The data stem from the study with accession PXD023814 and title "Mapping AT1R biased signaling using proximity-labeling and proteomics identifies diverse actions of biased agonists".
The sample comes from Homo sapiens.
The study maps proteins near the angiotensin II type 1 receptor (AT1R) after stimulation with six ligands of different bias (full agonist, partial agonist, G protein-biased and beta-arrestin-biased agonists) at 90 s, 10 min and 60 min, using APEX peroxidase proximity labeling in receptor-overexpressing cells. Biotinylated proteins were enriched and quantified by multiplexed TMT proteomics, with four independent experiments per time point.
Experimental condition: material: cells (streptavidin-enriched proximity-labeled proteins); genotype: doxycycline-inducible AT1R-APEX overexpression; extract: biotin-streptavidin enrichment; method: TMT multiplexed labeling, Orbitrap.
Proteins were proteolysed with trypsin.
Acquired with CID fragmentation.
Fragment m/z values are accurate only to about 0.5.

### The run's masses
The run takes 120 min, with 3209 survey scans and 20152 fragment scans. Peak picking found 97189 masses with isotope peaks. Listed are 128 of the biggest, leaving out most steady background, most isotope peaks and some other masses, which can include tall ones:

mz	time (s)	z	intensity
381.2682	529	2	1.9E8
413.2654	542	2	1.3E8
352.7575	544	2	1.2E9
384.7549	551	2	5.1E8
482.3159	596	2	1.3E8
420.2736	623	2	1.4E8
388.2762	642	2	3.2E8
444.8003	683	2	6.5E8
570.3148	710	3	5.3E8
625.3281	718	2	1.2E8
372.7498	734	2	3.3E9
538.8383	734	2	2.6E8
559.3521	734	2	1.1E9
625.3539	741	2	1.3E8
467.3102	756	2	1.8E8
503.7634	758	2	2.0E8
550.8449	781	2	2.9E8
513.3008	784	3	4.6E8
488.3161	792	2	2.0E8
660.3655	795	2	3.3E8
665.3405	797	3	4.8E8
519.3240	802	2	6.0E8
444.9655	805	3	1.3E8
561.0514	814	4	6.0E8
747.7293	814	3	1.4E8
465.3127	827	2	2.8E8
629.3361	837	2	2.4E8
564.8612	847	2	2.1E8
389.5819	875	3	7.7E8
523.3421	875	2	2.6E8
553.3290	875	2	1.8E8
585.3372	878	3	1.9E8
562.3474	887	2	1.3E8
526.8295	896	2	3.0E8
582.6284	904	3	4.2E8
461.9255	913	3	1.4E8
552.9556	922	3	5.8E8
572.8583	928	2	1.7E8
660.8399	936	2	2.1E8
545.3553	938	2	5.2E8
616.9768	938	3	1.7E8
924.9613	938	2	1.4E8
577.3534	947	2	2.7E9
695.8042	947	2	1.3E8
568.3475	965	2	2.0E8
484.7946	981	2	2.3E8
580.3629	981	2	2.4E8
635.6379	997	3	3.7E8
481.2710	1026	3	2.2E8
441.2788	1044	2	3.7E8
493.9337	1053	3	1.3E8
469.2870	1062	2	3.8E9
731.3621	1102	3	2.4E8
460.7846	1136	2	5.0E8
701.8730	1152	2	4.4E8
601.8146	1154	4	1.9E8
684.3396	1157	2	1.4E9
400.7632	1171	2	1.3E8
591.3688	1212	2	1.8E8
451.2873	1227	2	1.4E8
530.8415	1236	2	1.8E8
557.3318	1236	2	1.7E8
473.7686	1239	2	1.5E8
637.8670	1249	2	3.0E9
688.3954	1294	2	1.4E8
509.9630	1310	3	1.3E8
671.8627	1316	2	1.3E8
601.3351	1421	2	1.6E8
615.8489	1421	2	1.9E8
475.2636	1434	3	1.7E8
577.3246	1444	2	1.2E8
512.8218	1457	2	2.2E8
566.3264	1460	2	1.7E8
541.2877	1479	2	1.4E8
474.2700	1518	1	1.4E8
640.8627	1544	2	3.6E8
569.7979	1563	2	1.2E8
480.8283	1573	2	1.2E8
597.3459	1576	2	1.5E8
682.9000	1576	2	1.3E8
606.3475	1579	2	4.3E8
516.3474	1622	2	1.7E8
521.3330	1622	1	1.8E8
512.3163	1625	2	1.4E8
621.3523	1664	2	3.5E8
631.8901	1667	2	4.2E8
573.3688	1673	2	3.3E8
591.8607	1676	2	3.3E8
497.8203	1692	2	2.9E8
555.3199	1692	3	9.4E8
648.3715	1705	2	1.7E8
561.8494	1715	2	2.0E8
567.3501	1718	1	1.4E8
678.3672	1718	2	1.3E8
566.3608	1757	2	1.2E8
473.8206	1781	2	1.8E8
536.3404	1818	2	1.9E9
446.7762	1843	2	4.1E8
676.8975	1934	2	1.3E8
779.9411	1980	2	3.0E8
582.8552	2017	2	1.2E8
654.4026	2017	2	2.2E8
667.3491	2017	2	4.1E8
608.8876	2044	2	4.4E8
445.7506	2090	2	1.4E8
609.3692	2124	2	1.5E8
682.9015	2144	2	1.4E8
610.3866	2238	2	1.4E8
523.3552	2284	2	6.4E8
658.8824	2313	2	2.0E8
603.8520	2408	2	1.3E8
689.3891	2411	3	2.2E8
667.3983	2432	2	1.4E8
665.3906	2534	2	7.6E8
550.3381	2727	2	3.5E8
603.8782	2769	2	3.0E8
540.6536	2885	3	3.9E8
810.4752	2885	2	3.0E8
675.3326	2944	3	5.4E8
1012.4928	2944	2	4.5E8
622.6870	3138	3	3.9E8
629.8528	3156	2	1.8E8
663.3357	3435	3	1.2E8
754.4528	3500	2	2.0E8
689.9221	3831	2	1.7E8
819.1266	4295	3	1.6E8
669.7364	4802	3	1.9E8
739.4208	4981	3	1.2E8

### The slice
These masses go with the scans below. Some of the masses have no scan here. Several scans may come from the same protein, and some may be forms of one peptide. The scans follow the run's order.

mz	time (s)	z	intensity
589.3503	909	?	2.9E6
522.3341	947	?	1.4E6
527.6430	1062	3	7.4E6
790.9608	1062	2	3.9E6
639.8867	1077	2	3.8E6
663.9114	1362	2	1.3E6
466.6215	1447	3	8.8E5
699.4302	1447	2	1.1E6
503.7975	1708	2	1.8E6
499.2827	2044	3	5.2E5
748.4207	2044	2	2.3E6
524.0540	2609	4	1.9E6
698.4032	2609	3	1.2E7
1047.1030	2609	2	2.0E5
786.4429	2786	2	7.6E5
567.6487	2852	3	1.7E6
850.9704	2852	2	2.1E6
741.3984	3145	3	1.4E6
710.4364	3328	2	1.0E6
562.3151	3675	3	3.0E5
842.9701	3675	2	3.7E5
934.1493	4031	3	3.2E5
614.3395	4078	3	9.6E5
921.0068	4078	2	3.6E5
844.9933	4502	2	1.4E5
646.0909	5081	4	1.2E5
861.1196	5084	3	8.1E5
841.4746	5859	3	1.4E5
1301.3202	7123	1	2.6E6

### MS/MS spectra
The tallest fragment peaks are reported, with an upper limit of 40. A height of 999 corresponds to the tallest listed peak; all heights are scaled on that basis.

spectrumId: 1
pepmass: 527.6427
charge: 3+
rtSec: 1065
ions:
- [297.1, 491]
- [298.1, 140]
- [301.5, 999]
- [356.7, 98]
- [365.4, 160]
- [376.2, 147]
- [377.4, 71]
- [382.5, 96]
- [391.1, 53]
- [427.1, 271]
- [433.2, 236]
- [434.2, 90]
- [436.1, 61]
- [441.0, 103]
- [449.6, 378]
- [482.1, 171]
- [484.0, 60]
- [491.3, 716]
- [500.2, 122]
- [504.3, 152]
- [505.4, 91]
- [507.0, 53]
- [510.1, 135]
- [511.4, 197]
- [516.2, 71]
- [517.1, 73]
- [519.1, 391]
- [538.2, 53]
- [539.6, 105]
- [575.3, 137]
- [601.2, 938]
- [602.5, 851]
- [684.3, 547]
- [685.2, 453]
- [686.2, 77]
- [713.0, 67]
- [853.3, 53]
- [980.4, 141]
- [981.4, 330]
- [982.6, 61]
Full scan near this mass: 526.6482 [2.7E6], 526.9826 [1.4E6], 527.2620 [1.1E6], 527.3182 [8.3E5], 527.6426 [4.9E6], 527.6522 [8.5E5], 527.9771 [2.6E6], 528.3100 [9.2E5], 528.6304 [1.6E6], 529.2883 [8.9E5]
Peak annotations:
y1	376.2
y2	433.2
y3	504.3
y4	601.2
y7 2+	449.6
b4	500.2
b6	684.3
b7 2+	391.1
b8 2+	427.1
b9	980.4
b9 2+	491.3
b10 2+	539.6
b11 2+	575.3
y2 13C	434.2
Top hit: (tmt)-VGGGPSPAQPAGK(tmt)
Reliability: 99%
From: Angiomotin-like protein 1 (AMOTL1, Q8IY63)

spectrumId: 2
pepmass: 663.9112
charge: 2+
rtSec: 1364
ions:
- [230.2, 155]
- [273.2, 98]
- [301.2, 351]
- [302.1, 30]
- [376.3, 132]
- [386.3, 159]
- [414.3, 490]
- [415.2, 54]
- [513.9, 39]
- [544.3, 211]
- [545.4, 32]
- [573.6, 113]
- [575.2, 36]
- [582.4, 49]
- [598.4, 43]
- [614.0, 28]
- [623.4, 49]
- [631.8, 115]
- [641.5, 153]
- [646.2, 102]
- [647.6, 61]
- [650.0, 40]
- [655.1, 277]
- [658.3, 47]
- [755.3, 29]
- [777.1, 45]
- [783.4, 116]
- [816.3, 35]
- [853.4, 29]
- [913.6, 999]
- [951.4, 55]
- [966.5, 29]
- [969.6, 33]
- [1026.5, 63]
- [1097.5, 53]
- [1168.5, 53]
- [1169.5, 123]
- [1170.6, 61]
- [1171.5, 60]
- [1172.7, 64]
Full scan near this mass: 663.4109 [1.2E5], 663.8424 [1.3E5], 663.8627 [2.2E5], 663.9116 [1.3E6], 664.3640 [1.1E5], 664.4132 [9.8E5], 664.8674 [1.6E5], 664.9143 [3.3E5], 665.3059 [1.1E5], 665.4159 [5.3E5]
Peak annotations:
y1	376.3
y3	544.3
y4	658.3
y6	816.3
y7	913.6
y8	1026.5
y8 2+	513.9
b1	301.2
b2	414.3
b4	598.4
b6	783.4
b8	951.4
a1	273.2
a2	386.3
a5 or y4-NH3	641.5
p-H2O 2+	655.1
b2 13C	415.2
y3 13C	545.4
Top hit: (tmt)-AIPSANPAK(tmt)
Reliability: 99%
From: Programmed cell death 6-interacting protein (PDCD6IP, Q8WUM4)

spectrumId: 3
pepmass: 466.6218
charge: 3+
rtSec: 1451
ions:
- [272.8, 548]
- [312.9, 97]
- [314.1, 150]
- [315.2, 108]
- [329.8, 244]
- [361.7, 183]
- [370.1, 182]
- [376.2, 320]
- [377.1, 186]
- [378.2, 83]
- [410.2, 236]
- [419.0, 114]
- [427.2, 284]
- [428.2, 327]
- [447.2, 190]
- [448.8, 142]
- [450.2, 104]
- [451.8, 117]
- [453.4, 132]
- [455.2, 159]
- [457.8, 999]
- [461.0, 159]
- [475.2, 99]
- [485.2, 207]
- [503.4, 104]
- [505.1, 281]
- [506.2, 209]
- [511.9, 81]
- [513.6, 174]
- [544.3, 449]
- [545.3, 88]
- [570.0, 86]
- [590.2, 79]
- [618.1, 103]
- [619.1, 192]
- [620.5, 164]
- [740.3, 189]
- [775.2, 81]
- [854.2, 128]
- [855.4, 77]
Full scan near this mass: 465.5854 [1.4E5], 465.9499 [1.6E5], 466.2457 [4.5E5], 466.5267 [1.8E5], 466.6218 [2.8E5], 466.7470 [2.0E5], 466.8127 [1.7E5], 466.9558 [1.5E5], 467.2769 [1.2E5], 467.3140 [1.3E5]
Compared with scan 2, this peptide measures about 71.04 Da heavier. Recurring here: that scan's y1 and y3. Shifted by that mass: that scan's b2 to 485.2 (b3 here).
Peak annotations:
y1	376.2
y2	447.2
y3	544.3
y3 2+	272.8
y4 2+	329.8
y7 2+	457.8
b3	485.2
b6	740.3
b7 2+	428.2
b9 2+	511.9
b6-H2O 2+	361.7
y3 13C	545.3
Top hit: (tmt)-AAIPSANPAK(tmt)
Reliability: 99%
From: Programmed cell death 6-interacting protein (PDCD6IP, Q8WUM4)

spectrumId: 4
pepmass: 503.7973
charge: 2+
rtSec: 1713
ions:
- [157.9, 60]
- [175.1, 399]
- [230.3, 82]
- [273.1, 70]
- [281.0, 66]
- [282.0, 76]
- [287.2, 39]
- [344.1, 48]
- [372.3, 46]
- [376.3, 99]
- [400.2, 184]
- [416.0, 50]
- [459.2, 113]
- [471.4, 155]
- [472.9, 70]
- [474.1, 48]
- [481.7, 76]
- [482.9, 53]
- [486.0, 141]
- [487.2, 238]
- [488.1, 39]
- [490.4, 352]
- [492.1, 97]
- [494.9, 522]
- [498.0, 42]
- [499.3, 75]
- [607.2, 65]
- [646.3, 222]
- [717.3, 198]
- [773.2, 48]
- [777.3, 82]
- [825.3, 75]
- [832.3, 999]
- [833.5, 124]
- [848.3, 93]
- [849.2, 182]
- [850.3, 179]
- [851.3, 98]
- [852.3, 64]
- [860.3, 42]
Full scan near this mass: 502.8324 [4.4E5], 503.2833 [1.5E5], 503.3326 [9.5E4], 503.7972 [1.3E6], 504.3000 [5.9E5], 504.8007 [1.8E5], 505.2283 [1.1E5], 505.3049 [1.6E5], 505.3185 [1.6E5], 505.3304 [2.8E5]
Peak annotations:
y1	175.1
y5	607.2
b1	287.2
b2	400.2
b3	499.3
b4	646.3
b5	717.3
b6	832.3
y1-NH3	157.9
y2-NH3	273.1
y3-NH3	344.1
a2	372.3
a3	471.4
p-H2O 2+	494.9
b6 13C	833.5
Top hit: (tmt)-GLVFADR
Reliability: 99%
From: Beta-galactosidase (lacZ, P00722, Escherichia coli)

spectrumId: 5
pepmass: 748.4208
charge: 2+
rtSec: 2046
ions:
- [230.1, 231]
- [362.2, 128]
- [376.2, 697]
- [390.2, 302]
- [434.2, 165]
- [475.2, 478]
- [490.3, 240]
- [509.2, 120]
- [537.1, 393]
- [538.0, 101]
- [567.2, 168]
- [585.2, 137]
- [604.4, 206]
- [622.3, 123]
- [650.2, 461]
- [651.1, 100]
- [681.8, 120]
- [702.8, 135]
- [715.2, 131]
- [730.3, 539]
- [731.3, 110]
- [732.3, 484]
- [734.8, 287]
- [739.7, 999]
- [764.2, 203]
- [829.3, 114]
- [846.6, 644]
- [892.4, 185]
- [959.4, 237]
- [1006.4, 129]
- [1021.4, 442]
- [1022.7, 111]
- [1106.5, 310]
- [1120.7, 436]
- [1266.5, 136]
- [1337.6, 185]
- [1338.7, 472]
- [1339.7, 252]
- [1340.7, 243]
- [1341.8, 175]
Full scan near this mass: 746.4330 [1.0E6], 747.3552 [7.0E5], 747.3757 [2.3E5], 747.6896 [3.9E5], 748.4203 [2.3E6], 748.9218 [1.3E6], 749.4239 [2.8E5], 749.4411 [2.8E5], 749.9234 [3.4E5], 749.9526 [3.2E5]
Peak annotations:
y1	376.2
y2	475.2
y3	604.4
y4	732.3
y5	846.6
y6	959.4
y7	1106.5
b1	390.2
b2	537.1
b3	650.2
b4	764.2
b5	892.4
b6	1021.4
b7	1120.7
y5-NH3	829.3
a1	362.2
a2	509.2
a3	622.3
p-H2O 2+	739.7
b2 13C	538.0
b3 13C	651.1
Top hit: (tmt)-C(cam)FINQEVK(tmt)
Reliability: 99%
From: Ubiquitin carboxyl-terminal hydrolase 14 (USP14, P54578)

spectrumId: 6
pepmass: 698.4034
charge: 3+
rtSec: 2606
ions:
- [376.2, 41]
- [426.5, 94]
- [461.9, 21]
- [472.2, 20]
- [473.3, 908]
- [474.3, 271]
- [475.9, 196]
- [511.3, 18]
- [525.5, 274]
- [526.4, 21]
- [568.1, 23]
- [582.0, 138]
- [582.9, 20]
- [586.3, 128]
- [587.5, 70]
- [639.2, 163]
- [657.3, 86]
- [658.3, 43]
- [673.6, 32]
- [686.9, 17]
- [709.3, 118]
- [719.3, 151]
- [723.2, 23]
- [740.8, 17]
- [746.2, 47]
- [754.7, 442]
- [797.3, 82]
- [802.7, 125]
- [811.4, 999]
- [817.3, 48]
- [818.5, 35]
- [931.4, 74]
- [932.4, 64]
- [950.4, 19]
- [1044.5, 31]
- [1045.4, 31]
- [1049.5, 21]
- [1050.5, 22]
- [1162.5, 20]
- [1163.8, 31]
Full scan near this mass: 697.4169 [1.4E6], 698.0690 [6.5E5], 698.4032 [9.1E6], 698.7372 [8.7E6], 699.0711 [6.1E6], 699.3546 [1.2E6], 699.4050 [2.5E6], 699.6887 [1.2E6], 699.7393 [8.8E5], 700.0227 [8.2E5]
Peak annotations:
y1	376.2
y2	473.3
y4	657.3
y5	817.3
y6	931.4
y7	1044.5
b4	723.2
b5 2+	426.5
b6	950.4
b6 2+	475.9
b7	1049.5
b7 2+	525.5
b8	1162.5
b8 2+	582.0
b10 2+	719.3
b12 2+	811.4
y3 or b3	586.3
b9 2+ or y4-H2O	639.2
y11 2+ or b11 2+	754.7
y2 13C	474.3
y4 13C	658.3
Top hit: (tmt)-IQDHQVVINC(cam)AIPK(tmt)
Reliability: 99%
From: Protein enabled homolog (ENAH, Q8N8S7)

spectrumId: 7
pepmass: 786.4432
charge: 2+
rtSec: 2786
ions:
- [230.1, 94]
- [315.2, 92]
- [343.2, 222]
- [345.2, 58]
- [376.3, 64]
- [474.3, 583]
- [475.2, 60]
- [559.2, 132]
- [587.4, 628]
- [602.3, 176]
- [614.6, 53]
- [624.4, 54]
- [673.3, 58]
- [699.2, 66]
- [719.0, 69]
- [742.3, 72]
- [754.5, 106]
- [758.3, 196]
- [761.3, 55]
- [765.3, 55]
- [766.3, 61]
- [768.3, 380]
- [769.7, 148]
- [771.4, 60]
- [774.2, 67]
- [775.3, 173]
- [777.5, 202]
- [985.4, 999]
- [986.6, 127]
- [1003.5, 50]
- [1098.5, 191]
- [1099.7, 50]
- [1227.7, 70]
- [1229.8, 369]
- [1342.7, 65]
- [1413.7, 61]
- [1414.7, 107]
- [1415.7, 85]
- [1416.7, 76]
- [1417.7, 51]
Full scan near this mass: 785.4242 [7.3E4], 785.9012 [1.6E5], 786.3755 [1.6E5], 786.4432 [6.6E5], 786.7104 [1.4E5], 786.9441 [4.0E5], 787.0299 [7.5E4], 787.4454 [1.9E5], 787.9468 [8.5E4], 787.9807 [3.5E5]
Peak annotations:
y3	345.2
y5	602.3
y9	985.4
y10	1098.5
y11	1229.8
b1	343.2
b3	587.4
b5	771.4
b9	1227.7
a1	315.2
a3	559.2
y4 or b2	474.3
p-H2O 2+	777.5
y9 13C	986.6
Top hit: (tmt)-IMIPSAQQEIGR
Reliability: 99%
From: Ankyrin repeat domain-containing protein 50 (ANKRD50, Q9ULJ7)

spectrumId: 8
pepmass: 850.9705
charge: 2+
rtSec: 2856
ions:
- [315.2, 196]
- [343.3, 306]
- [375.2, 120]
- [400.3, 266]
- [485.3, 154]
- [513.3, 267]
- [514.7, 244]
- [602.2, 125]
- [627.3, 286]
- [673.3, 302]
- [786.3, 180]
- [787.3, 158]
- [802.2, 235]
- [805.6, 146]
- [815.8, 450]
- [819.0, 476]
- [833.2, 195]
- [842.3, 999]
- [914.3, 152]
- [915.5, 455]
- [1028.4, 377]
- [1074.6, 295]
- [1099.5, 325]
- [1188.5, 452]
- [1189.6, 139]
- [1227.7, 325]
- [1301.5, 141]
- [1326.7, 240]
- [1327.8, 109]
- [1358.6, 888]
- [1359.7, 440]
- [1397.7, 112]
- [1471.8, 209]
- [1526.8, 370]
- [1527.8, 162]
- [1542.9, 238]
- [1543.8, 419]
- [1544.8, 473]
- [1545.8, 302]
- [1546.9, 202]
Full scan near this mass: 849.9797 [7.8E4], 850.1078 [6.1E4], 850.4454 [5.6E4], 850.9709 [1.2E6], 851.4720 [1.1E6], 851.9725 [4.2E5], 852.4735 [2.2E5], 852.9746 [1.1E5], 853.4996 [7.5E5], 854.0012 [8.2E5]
Peak annotations:
y3	375.2
y5	602.2
y6	673.3
y7	786.3
y8	914.3
y9	1074.6
y10	1188.5
y11	1301.5
y12	1358.6
b1	343.3
b2	400.3
b3	513.3
b4	627.3
b6	915.5
b7	1028.4
b8	1099.5
b9	1227.7
b10	1326.7
b11	1397.7
b12	1526.8
a1	315.2
a3	485.3
p-H2O 2+	842.3
y10 13C	1189.6
b10 13C	1327.8
y12 13C	1359.7
b12 13C	1527.8
Top hit: (tmt)-IGLNC(cam)QLAQVAER
Reliability: 99%
From: Beta-galactosidase (lacZ, P00722, Escherichia coli)

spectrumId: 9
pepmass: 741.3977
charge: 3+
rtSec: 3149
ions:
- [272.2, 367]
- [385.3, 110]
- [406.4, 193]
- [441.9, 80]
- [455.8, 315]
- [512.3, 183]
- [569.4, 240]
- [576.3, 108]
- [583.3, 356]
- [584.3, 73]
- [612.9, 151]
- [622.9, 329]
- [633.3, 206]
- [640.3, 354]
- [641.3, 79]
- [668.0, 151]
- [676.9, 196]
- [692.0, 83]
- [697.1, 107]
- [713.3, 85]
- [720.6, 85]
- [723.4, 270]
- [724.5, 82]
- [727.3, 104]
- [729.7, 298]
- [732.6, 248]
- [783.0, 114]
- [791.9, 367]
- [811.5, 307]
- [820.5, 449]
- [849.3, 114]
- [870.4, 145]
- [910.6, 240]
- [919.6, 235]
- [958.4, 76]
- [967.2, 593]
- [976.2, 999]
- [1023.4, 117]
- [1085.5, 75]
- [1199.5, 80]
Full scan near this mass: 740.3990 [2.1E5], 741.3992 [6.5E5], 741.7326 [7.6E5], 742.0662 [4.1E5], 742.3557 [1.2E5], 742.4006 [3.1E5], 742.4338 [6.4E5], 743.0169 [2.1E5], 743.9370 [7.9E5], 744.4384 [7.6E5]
Peak annotations:
y2	272.2
y3	385.3
y5	583.3
y6	640.3
y8	870.4
y10	1085.5
y11	1199.5
b5 2+	406.4
b6 2+	455.8
b7	1023.4
b7 2+	512.3
b9 2+	612.9
b10 2+	676.9
b12 2+	791.9
b13 2+	820.5
b15 2+	919.6
b16 2+	976.2
y7-H2O	723.4
b10-H2O 2+	668.0
b11-H2O 2+	732.6
b12-H2O 2+	783.0
b16-H2O 2+	967.2
b3 or b8 2+	569.4
b5 or b13-H2O 2+	811.5
b6 or b15-H2O 2+	910.6
y5 13C	584.3
y6 13C	641.3
y7-H2O 13C	724.5
Top hit: (tmt)-MHALEVLNSQETGPTLPR
Reliability: 99%
From: Protein enabled homolog (ENAH, Q8N8S7)

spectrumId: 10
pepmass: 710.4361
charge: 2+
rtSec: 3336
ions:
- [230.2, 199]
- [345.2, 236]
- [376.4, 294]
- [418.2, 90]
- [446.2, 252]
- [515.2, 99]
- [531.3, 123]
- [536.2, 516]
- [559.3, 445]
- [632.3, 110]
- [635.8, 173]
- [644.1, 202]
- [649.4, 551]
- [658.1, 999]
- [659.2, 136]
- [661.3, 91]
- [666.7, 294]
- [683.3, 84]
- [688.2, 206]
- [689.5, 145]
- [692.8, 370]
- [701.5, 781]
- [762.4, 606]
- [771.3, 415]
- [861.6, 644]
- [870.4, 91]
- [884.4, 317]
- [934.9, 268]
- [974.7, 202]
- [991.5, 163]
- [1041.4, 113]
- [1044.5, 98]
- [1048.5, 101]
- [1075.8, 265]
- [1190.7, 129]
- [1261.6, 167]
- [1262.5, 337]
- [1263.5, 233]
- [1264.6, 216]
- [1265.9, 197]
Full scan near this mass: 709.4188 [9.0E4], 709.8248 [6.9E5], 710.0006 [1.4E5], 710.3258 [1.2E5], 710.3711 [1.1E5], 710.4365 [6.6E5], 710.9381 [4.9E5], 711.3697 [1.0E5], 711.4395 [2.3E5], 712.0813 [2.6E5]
Peak annotations:
y1	376.4
y2	536.2
y3	649.4
y4	762.4
y5	861.6
y6	974.7
y7	1075.8
b1	345.2
b2	446.2
b3	559.3
b5	771.3
b6	884.4
b7	1044.5
y3-NH3	632.3
a2	418.2
a3	531.3
p-H2O 2+	701.5
Top hit: (tmt)-DTIVLLC(cam)K(tmt)
Reliability: 99%
From: Programmed cell death 6-interacting protein (PDCD6IP, Q8WUM4)

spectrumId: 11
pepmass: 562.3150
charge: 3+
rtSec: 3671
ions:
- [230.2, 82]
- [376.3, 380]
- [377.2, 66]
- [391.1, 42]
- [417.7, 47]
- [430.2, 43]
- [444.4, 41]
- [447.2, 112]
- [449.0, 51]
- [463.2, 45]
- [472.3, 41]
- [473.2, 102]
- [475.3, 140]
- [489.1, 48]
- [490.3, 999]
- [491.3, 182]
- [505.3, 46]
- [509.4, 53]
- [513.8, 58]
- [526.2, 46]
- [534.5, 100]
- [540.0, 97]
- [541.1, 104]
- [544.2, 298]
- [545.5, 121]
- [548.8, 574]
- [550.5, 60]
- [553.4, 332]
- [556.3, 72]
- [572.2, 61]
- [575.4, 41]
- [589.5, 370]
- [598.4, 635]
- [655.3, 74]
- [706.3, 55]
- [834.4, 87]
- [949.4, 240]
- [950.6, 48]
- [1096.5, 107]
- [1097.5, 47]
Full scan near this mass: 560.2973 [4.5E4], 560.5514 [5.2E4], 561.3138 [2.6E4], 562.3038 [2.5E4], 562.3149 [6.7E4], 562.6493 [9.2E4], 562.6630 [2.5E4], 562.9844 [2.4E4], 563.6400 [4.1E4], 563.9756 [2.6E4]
Peak annotations:
y1	376.3
y2	490.3
b2	430.2
b4	706.3
b5	834.4
b6	949.4
b6 2+	475.3
b7	1096.5
b7 2+	548.8
b8 2+	598.4
b9 2+	655.3
y2-H2O	472.3
y2-NH3	473.2
y3-NH3	572.2
y3 or b8-H2O 2+	589.5
p-H2O 3+	556.3
y1 13C	377.2
y2 13C	491.3
b7 13C	1097.5
Top hit: (tmt)-SLEFQDFVNK(tmt)
Reliability: 99%
From: Dual specificity mitogen-activated protein kinase kinase 1 (MAP2K1, Q02750)

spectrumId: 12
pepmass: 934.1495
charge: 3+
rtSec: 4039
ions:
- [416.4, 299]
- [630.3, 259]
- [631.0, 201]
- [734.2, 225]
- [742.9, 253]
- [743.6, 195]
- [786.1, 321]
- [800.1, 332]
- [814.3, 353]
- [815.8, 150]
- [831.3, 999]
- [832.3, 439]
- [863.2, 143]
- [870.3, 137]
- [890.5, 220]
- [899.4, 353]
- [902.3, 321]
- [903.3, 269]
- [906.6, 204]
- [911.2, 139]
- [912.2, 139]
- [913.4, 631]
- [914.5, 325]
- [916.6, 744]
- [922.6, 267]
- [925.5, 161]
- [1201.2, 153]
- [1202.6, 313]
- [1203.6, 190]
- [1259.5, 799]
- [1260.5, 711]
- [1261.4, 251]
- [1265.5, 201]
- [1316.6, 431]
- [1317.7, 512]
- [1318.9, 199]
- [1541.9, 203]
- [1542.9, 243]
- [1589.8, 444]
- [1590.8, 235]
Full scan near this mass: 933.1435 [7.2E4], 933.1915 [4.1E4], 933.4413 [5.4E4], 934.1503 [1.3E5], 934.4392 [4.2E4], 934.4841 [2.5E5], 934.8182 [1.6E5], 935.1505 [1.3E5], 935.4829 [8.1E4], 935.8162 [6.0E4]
Peak annotations:
y6	734.2
y7	831.3
y7 2+	416.4
y8	902.3
y11	1259.5
y11 2+	630.3
y13 2+	742.9
y14 2+	800.1
b5	814.3
b6	913.4
b9	1202.6
b10	1316.6
b21 2+	1265.5
y7 13C	832.3
b6 13C	914.5
b9 13C	1203.6
y11 13C	1260.5
Top hit: (tmt)-VVSWLVSSDNPQPEMAPPVHEPR
Reliability: 90%
From: Segment polarity protein dishevelled homolog DVL-2 (DVL2, O14641)

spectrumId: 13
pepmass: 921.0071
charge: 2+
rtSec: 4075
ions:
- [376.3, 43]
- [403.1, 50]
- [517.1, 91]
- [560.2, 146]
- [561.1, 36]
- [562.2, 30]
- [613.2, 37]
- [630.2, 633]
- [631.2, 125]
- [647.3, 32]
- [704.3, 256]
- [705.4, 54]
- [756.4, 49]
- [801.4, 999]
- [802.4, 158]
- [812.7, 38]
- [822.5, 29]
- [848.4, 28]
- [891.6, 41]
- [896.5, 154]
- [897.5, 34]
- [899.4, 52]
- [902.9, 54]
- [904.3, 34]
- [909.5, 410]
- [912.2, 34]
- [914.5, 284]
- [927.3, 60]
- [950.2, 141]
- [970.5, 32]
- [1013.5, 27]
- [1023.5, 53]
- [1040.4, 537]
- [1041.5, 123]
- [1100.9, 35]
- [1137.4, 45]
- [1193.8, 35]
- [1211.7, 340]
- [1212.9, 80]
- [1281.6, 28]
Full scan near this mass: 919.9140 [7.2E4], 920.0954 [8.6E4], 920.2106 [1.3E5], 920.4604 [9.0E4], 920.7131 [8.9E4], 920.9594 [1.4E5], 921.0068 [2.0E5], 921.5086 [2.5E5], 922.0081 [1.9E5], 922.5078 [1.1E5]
Peak annotations:
y1	376.3
y3	560.2
y4	647.3
y5	704.3
y6	801.4
y7	914.5
y8	1013.5
y10	1211.7
b3	403.1
b4	517.1
b5	630.2
b8	927.3
b9	1040.4
b10	1137.4
b12	1281.6
y7-H2O	896.5
y10-H2O	1193.8
b5-NH3	613.2
b9-NH3	1023.5
a8	899.4
y3 13C	561.1
b5 13C	631.2
y5 13C	705.4
y6 13C	802.4
y7-H2O 13C	897.5
b9 13C	1041.5
y10 13C	1212.9
Top hit: (ac)-SC(cam)INLPTVLPGSPSK(tmt)
Reliability: 99%
From: Thymidine kinase, cytosolic (TK1, P04183)

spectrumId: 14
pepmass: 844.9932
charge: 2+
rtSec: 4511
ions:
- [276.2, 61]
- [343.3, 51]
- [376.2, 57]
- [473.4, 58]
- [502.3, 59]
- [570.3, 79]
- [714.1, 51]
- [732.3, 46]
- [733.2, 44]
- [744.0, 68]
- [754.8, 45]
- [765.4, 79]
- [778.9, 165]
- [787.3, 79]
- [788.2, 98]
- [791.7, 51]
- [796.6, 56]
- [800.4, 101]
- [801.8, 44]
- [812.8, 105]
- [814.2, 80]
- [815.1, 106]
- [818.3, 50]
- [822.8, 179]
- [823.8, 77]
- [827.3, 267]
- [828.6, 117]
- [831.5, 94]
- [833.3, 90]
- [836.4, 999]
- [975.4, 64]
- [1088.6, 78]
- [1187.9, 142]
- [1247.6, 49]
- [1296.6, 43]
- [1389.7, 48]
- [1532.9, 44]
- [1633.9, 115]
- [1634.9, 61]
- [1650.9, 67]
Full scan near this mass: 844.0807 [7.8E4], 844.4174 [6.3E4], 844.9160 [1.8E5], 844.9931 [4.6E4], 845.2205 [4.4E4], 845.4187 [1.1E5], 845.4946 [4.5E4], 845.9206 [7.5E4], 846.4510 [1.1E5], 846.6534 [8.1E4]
Peak annotations:
y2	276.2
y4	502.3
y10	1247.6
b1	343.3
b3	570.3
b6	975.4
b7	1088.6
b8	1187.9
b5-H2O	828.6
p-H2O 2+	836.4
Top hit: (tmt)-LVQYLEIVPETR
Reliability: 99%
From: F-box/WD repeat-containing protein 8 (FBXW8, Q8N3Y1)

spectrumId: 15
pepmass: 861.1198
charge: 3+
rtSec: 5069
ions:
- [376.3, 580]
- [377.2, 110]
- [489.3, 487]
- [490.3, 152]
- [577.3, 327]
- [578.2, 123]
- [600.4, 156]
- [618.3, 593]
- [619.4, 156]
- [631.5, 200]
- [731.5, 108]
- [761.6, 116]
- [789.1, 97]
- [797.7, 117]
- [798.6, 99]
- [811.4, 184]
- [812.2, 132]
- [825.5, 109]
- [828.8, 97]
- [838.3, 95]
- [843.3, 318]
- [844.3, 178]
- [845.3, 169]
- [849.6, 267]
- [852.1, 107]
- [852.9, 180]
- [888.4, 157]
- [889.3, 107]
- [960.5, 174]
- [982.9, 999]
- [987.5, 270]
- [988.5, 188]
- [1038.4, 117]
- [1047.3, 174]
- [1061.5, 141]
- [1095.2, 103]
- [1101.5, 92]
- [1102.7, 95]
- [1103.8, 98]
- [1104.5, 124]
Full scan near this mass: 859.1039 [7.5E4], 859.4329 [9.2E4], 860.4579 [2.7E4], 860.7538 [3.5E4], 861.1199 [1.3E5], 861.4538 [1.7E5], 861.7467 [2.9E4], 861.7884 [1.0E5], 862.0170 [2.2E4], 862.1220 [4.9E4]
Peak annotations:
y1	376.3
y2	489.3
y3	618.3
y4	731.5
y6	960.5
y7	1061.5
y11 2+	797.7
b3	577.3
b6	888.4
b7	987.5
b8	1101.5
b9 2+	631.5
b12 2+	811.4
b15 2+	982.9
b17 2+	1103.8
y1 13C	377.2
y2 13C	490.3
b3 13C	578.2
y3 13C	619.4
b6 13C	889.3
b7 13C	988.5
Top hit: (tmt)-SLFPDVVNC(cam)MQTDNLELK(tmt)
Reliability: 99%
From: AP-2 complex subunit beta (AP2B1, P63010)

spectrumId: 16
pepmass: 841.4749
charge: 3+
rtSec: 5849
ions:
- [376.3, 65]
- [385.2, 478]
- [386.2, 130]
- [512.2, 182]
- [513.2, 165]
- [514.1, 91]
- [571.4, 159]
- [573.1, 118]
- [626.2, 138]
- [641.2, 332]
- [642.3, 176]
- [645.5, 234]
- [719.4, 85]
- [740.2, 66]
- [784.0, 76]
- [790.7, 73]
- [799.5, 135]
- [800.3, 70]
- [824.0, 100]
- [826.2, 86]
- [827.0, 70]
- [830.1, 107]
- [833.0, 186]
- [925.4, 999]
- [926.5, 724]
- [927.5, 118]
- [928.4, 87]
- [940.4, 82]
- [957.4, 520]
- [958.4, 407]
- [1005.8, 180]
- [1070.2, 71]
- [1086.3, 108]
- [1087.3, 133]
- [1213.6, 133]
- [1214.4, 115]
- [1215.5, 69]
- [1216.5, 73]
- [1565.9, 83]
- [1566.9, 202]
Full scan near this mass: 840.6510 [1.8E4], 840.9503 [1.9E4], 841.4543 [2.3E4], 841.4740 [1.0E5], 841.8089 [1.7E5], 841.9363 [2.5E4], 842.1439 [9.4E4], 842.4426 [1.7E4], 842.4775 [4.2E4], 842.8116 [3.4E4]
Peak annotations:
y3	385.2
y4	513.2
y5	626.2
y8	957.4
y14 2+	799.5
b3	571.4
b7	925.4
b13	1565.9
b17 2+	1005.8
b11-H2O 2+	645.5
y3 13C	386.2
b7 13C	926.5
y8 13C	958.4
Top hit: (tmt)-LDIPSAVPLTAEEPSFLQPLR
Reliability: 99%
From: Inactive rhomboid protein 1 (RHBDF1, Q96CC6)

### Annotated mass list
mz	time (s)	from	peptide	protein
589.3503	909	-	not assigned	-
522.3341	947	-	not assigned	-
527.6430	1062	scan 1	(tmt)-VGGGPSPAQPAGK(tmt)	AMOTL1
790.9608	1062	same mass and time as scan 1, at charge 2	(tmt)-VGGGPSPAQPAGK(tmt)	AMOTL1
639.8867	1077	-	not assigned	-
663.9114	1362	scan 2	(tmt)-AIPSANPAK(tmt)	PDCD6IP
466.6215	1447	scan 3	(tmt)-AAIPSANPAK(tmt)	PDCD6IP
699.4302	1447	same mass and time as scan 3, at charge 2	(tmt)-AAIPSANPAK(tmt)	PDCD6IP
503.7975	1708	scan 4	(tmt)-GLVFADR	lacZ
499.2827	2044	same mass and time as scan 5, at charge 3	(tmt)-C(cam)FINQEVK(tmt)	USP14
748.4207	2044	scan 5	(tmt)-C(cam)FINQEVK(tmt)	USP14
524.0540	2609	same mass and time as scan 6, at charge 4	(tmt)-IQDHQVVINC(cam)AIPK(tmt)	ENAH
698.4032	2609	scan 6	(tmt)-IQDHQVVINC(cam)AIPK(tmt)	ENAH
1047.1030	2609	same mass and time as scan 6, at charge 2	(tmt)-IQDHQVVINC(cam)AIPK(tmt)	ENAH
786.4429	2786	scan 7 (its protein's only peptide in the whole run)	(tmt)-IMIPSAQQEIGR	ANKRD50 (rests on one peptide)
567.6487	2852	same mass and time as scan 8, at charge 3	(tmt)-IGLNC(cam)QLAQVAER	lacZ
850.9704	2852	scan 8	(tmt)-IGLNC(cam)QLAQVAER	lacZ
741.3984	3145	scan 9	(tmt)-MHALEVLNSQETGPTLPR	ENAH
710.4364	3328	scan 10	(tmt)-DTIVLLC(cam)K(tmt)	PDCD6IP
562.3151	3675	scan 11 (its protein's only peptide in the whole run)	(tmt)-SLEFQDFVNK(tmt)	MAP2K1 (rests on one peptide)
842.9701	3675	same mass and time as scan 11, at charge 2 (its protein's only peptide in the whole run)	(tmt)-SLEFQDFVNK(tmt)	MAP2K1 (rests on one peptide)
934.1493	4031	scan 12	(tmt)-VVSWLVSSDNPQPEMAPPVHEPR	DVL2
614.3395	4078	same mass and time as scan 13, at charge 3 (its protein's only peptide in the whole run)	(ac)-SC(cam)INLPTVLPGSPSK(tmt)	TK1 (rests on one peptide)
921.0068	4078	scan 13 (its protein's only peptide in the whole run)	(ac)-SC(cam)INLPTVLPGSPSK(tmt)	TK1 (rests on one peptide)
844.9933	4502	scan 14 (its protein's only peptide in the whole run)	(tmt)-LVQYLEIVPETR	FBXW8 (rests on one peptide)
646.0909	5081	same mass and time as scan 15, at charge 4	(tmt)-SLFPDVVNC(cam)MQTDNLELK(tmt)	AP2B1
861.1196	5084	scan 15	(tmt)-SLFPDVVNC(cam)MQTDNLELK(tmt)	AP2B1
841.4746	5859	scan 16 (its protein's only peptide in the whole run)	(tmt)-LDIPSAVPLTAEEPSFLQPLR	RHBDF1 (rests on one peptide)
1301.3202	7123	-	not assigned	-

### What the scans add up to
- Scans 2, 3 and 10: 3 peptides of Programmed cell death 6-interacting protein (PDCD6IP, Q8WUM4). These scans cover residues 518-525 and 532-541 of its 868 residues.
- Scans 4 and 8: 2 peptides of Beta-galactosidase (lacZ, P00722, Escherichia coli). These scans cover residues 606-612 and 883-895 of its 1024 residues.
- Scans 6 and 9: 2 peptides of Protein enabled homolog (ENAH, Q8N8S7). These scans cover residues 53-66 and 105-122 of its 591 residues.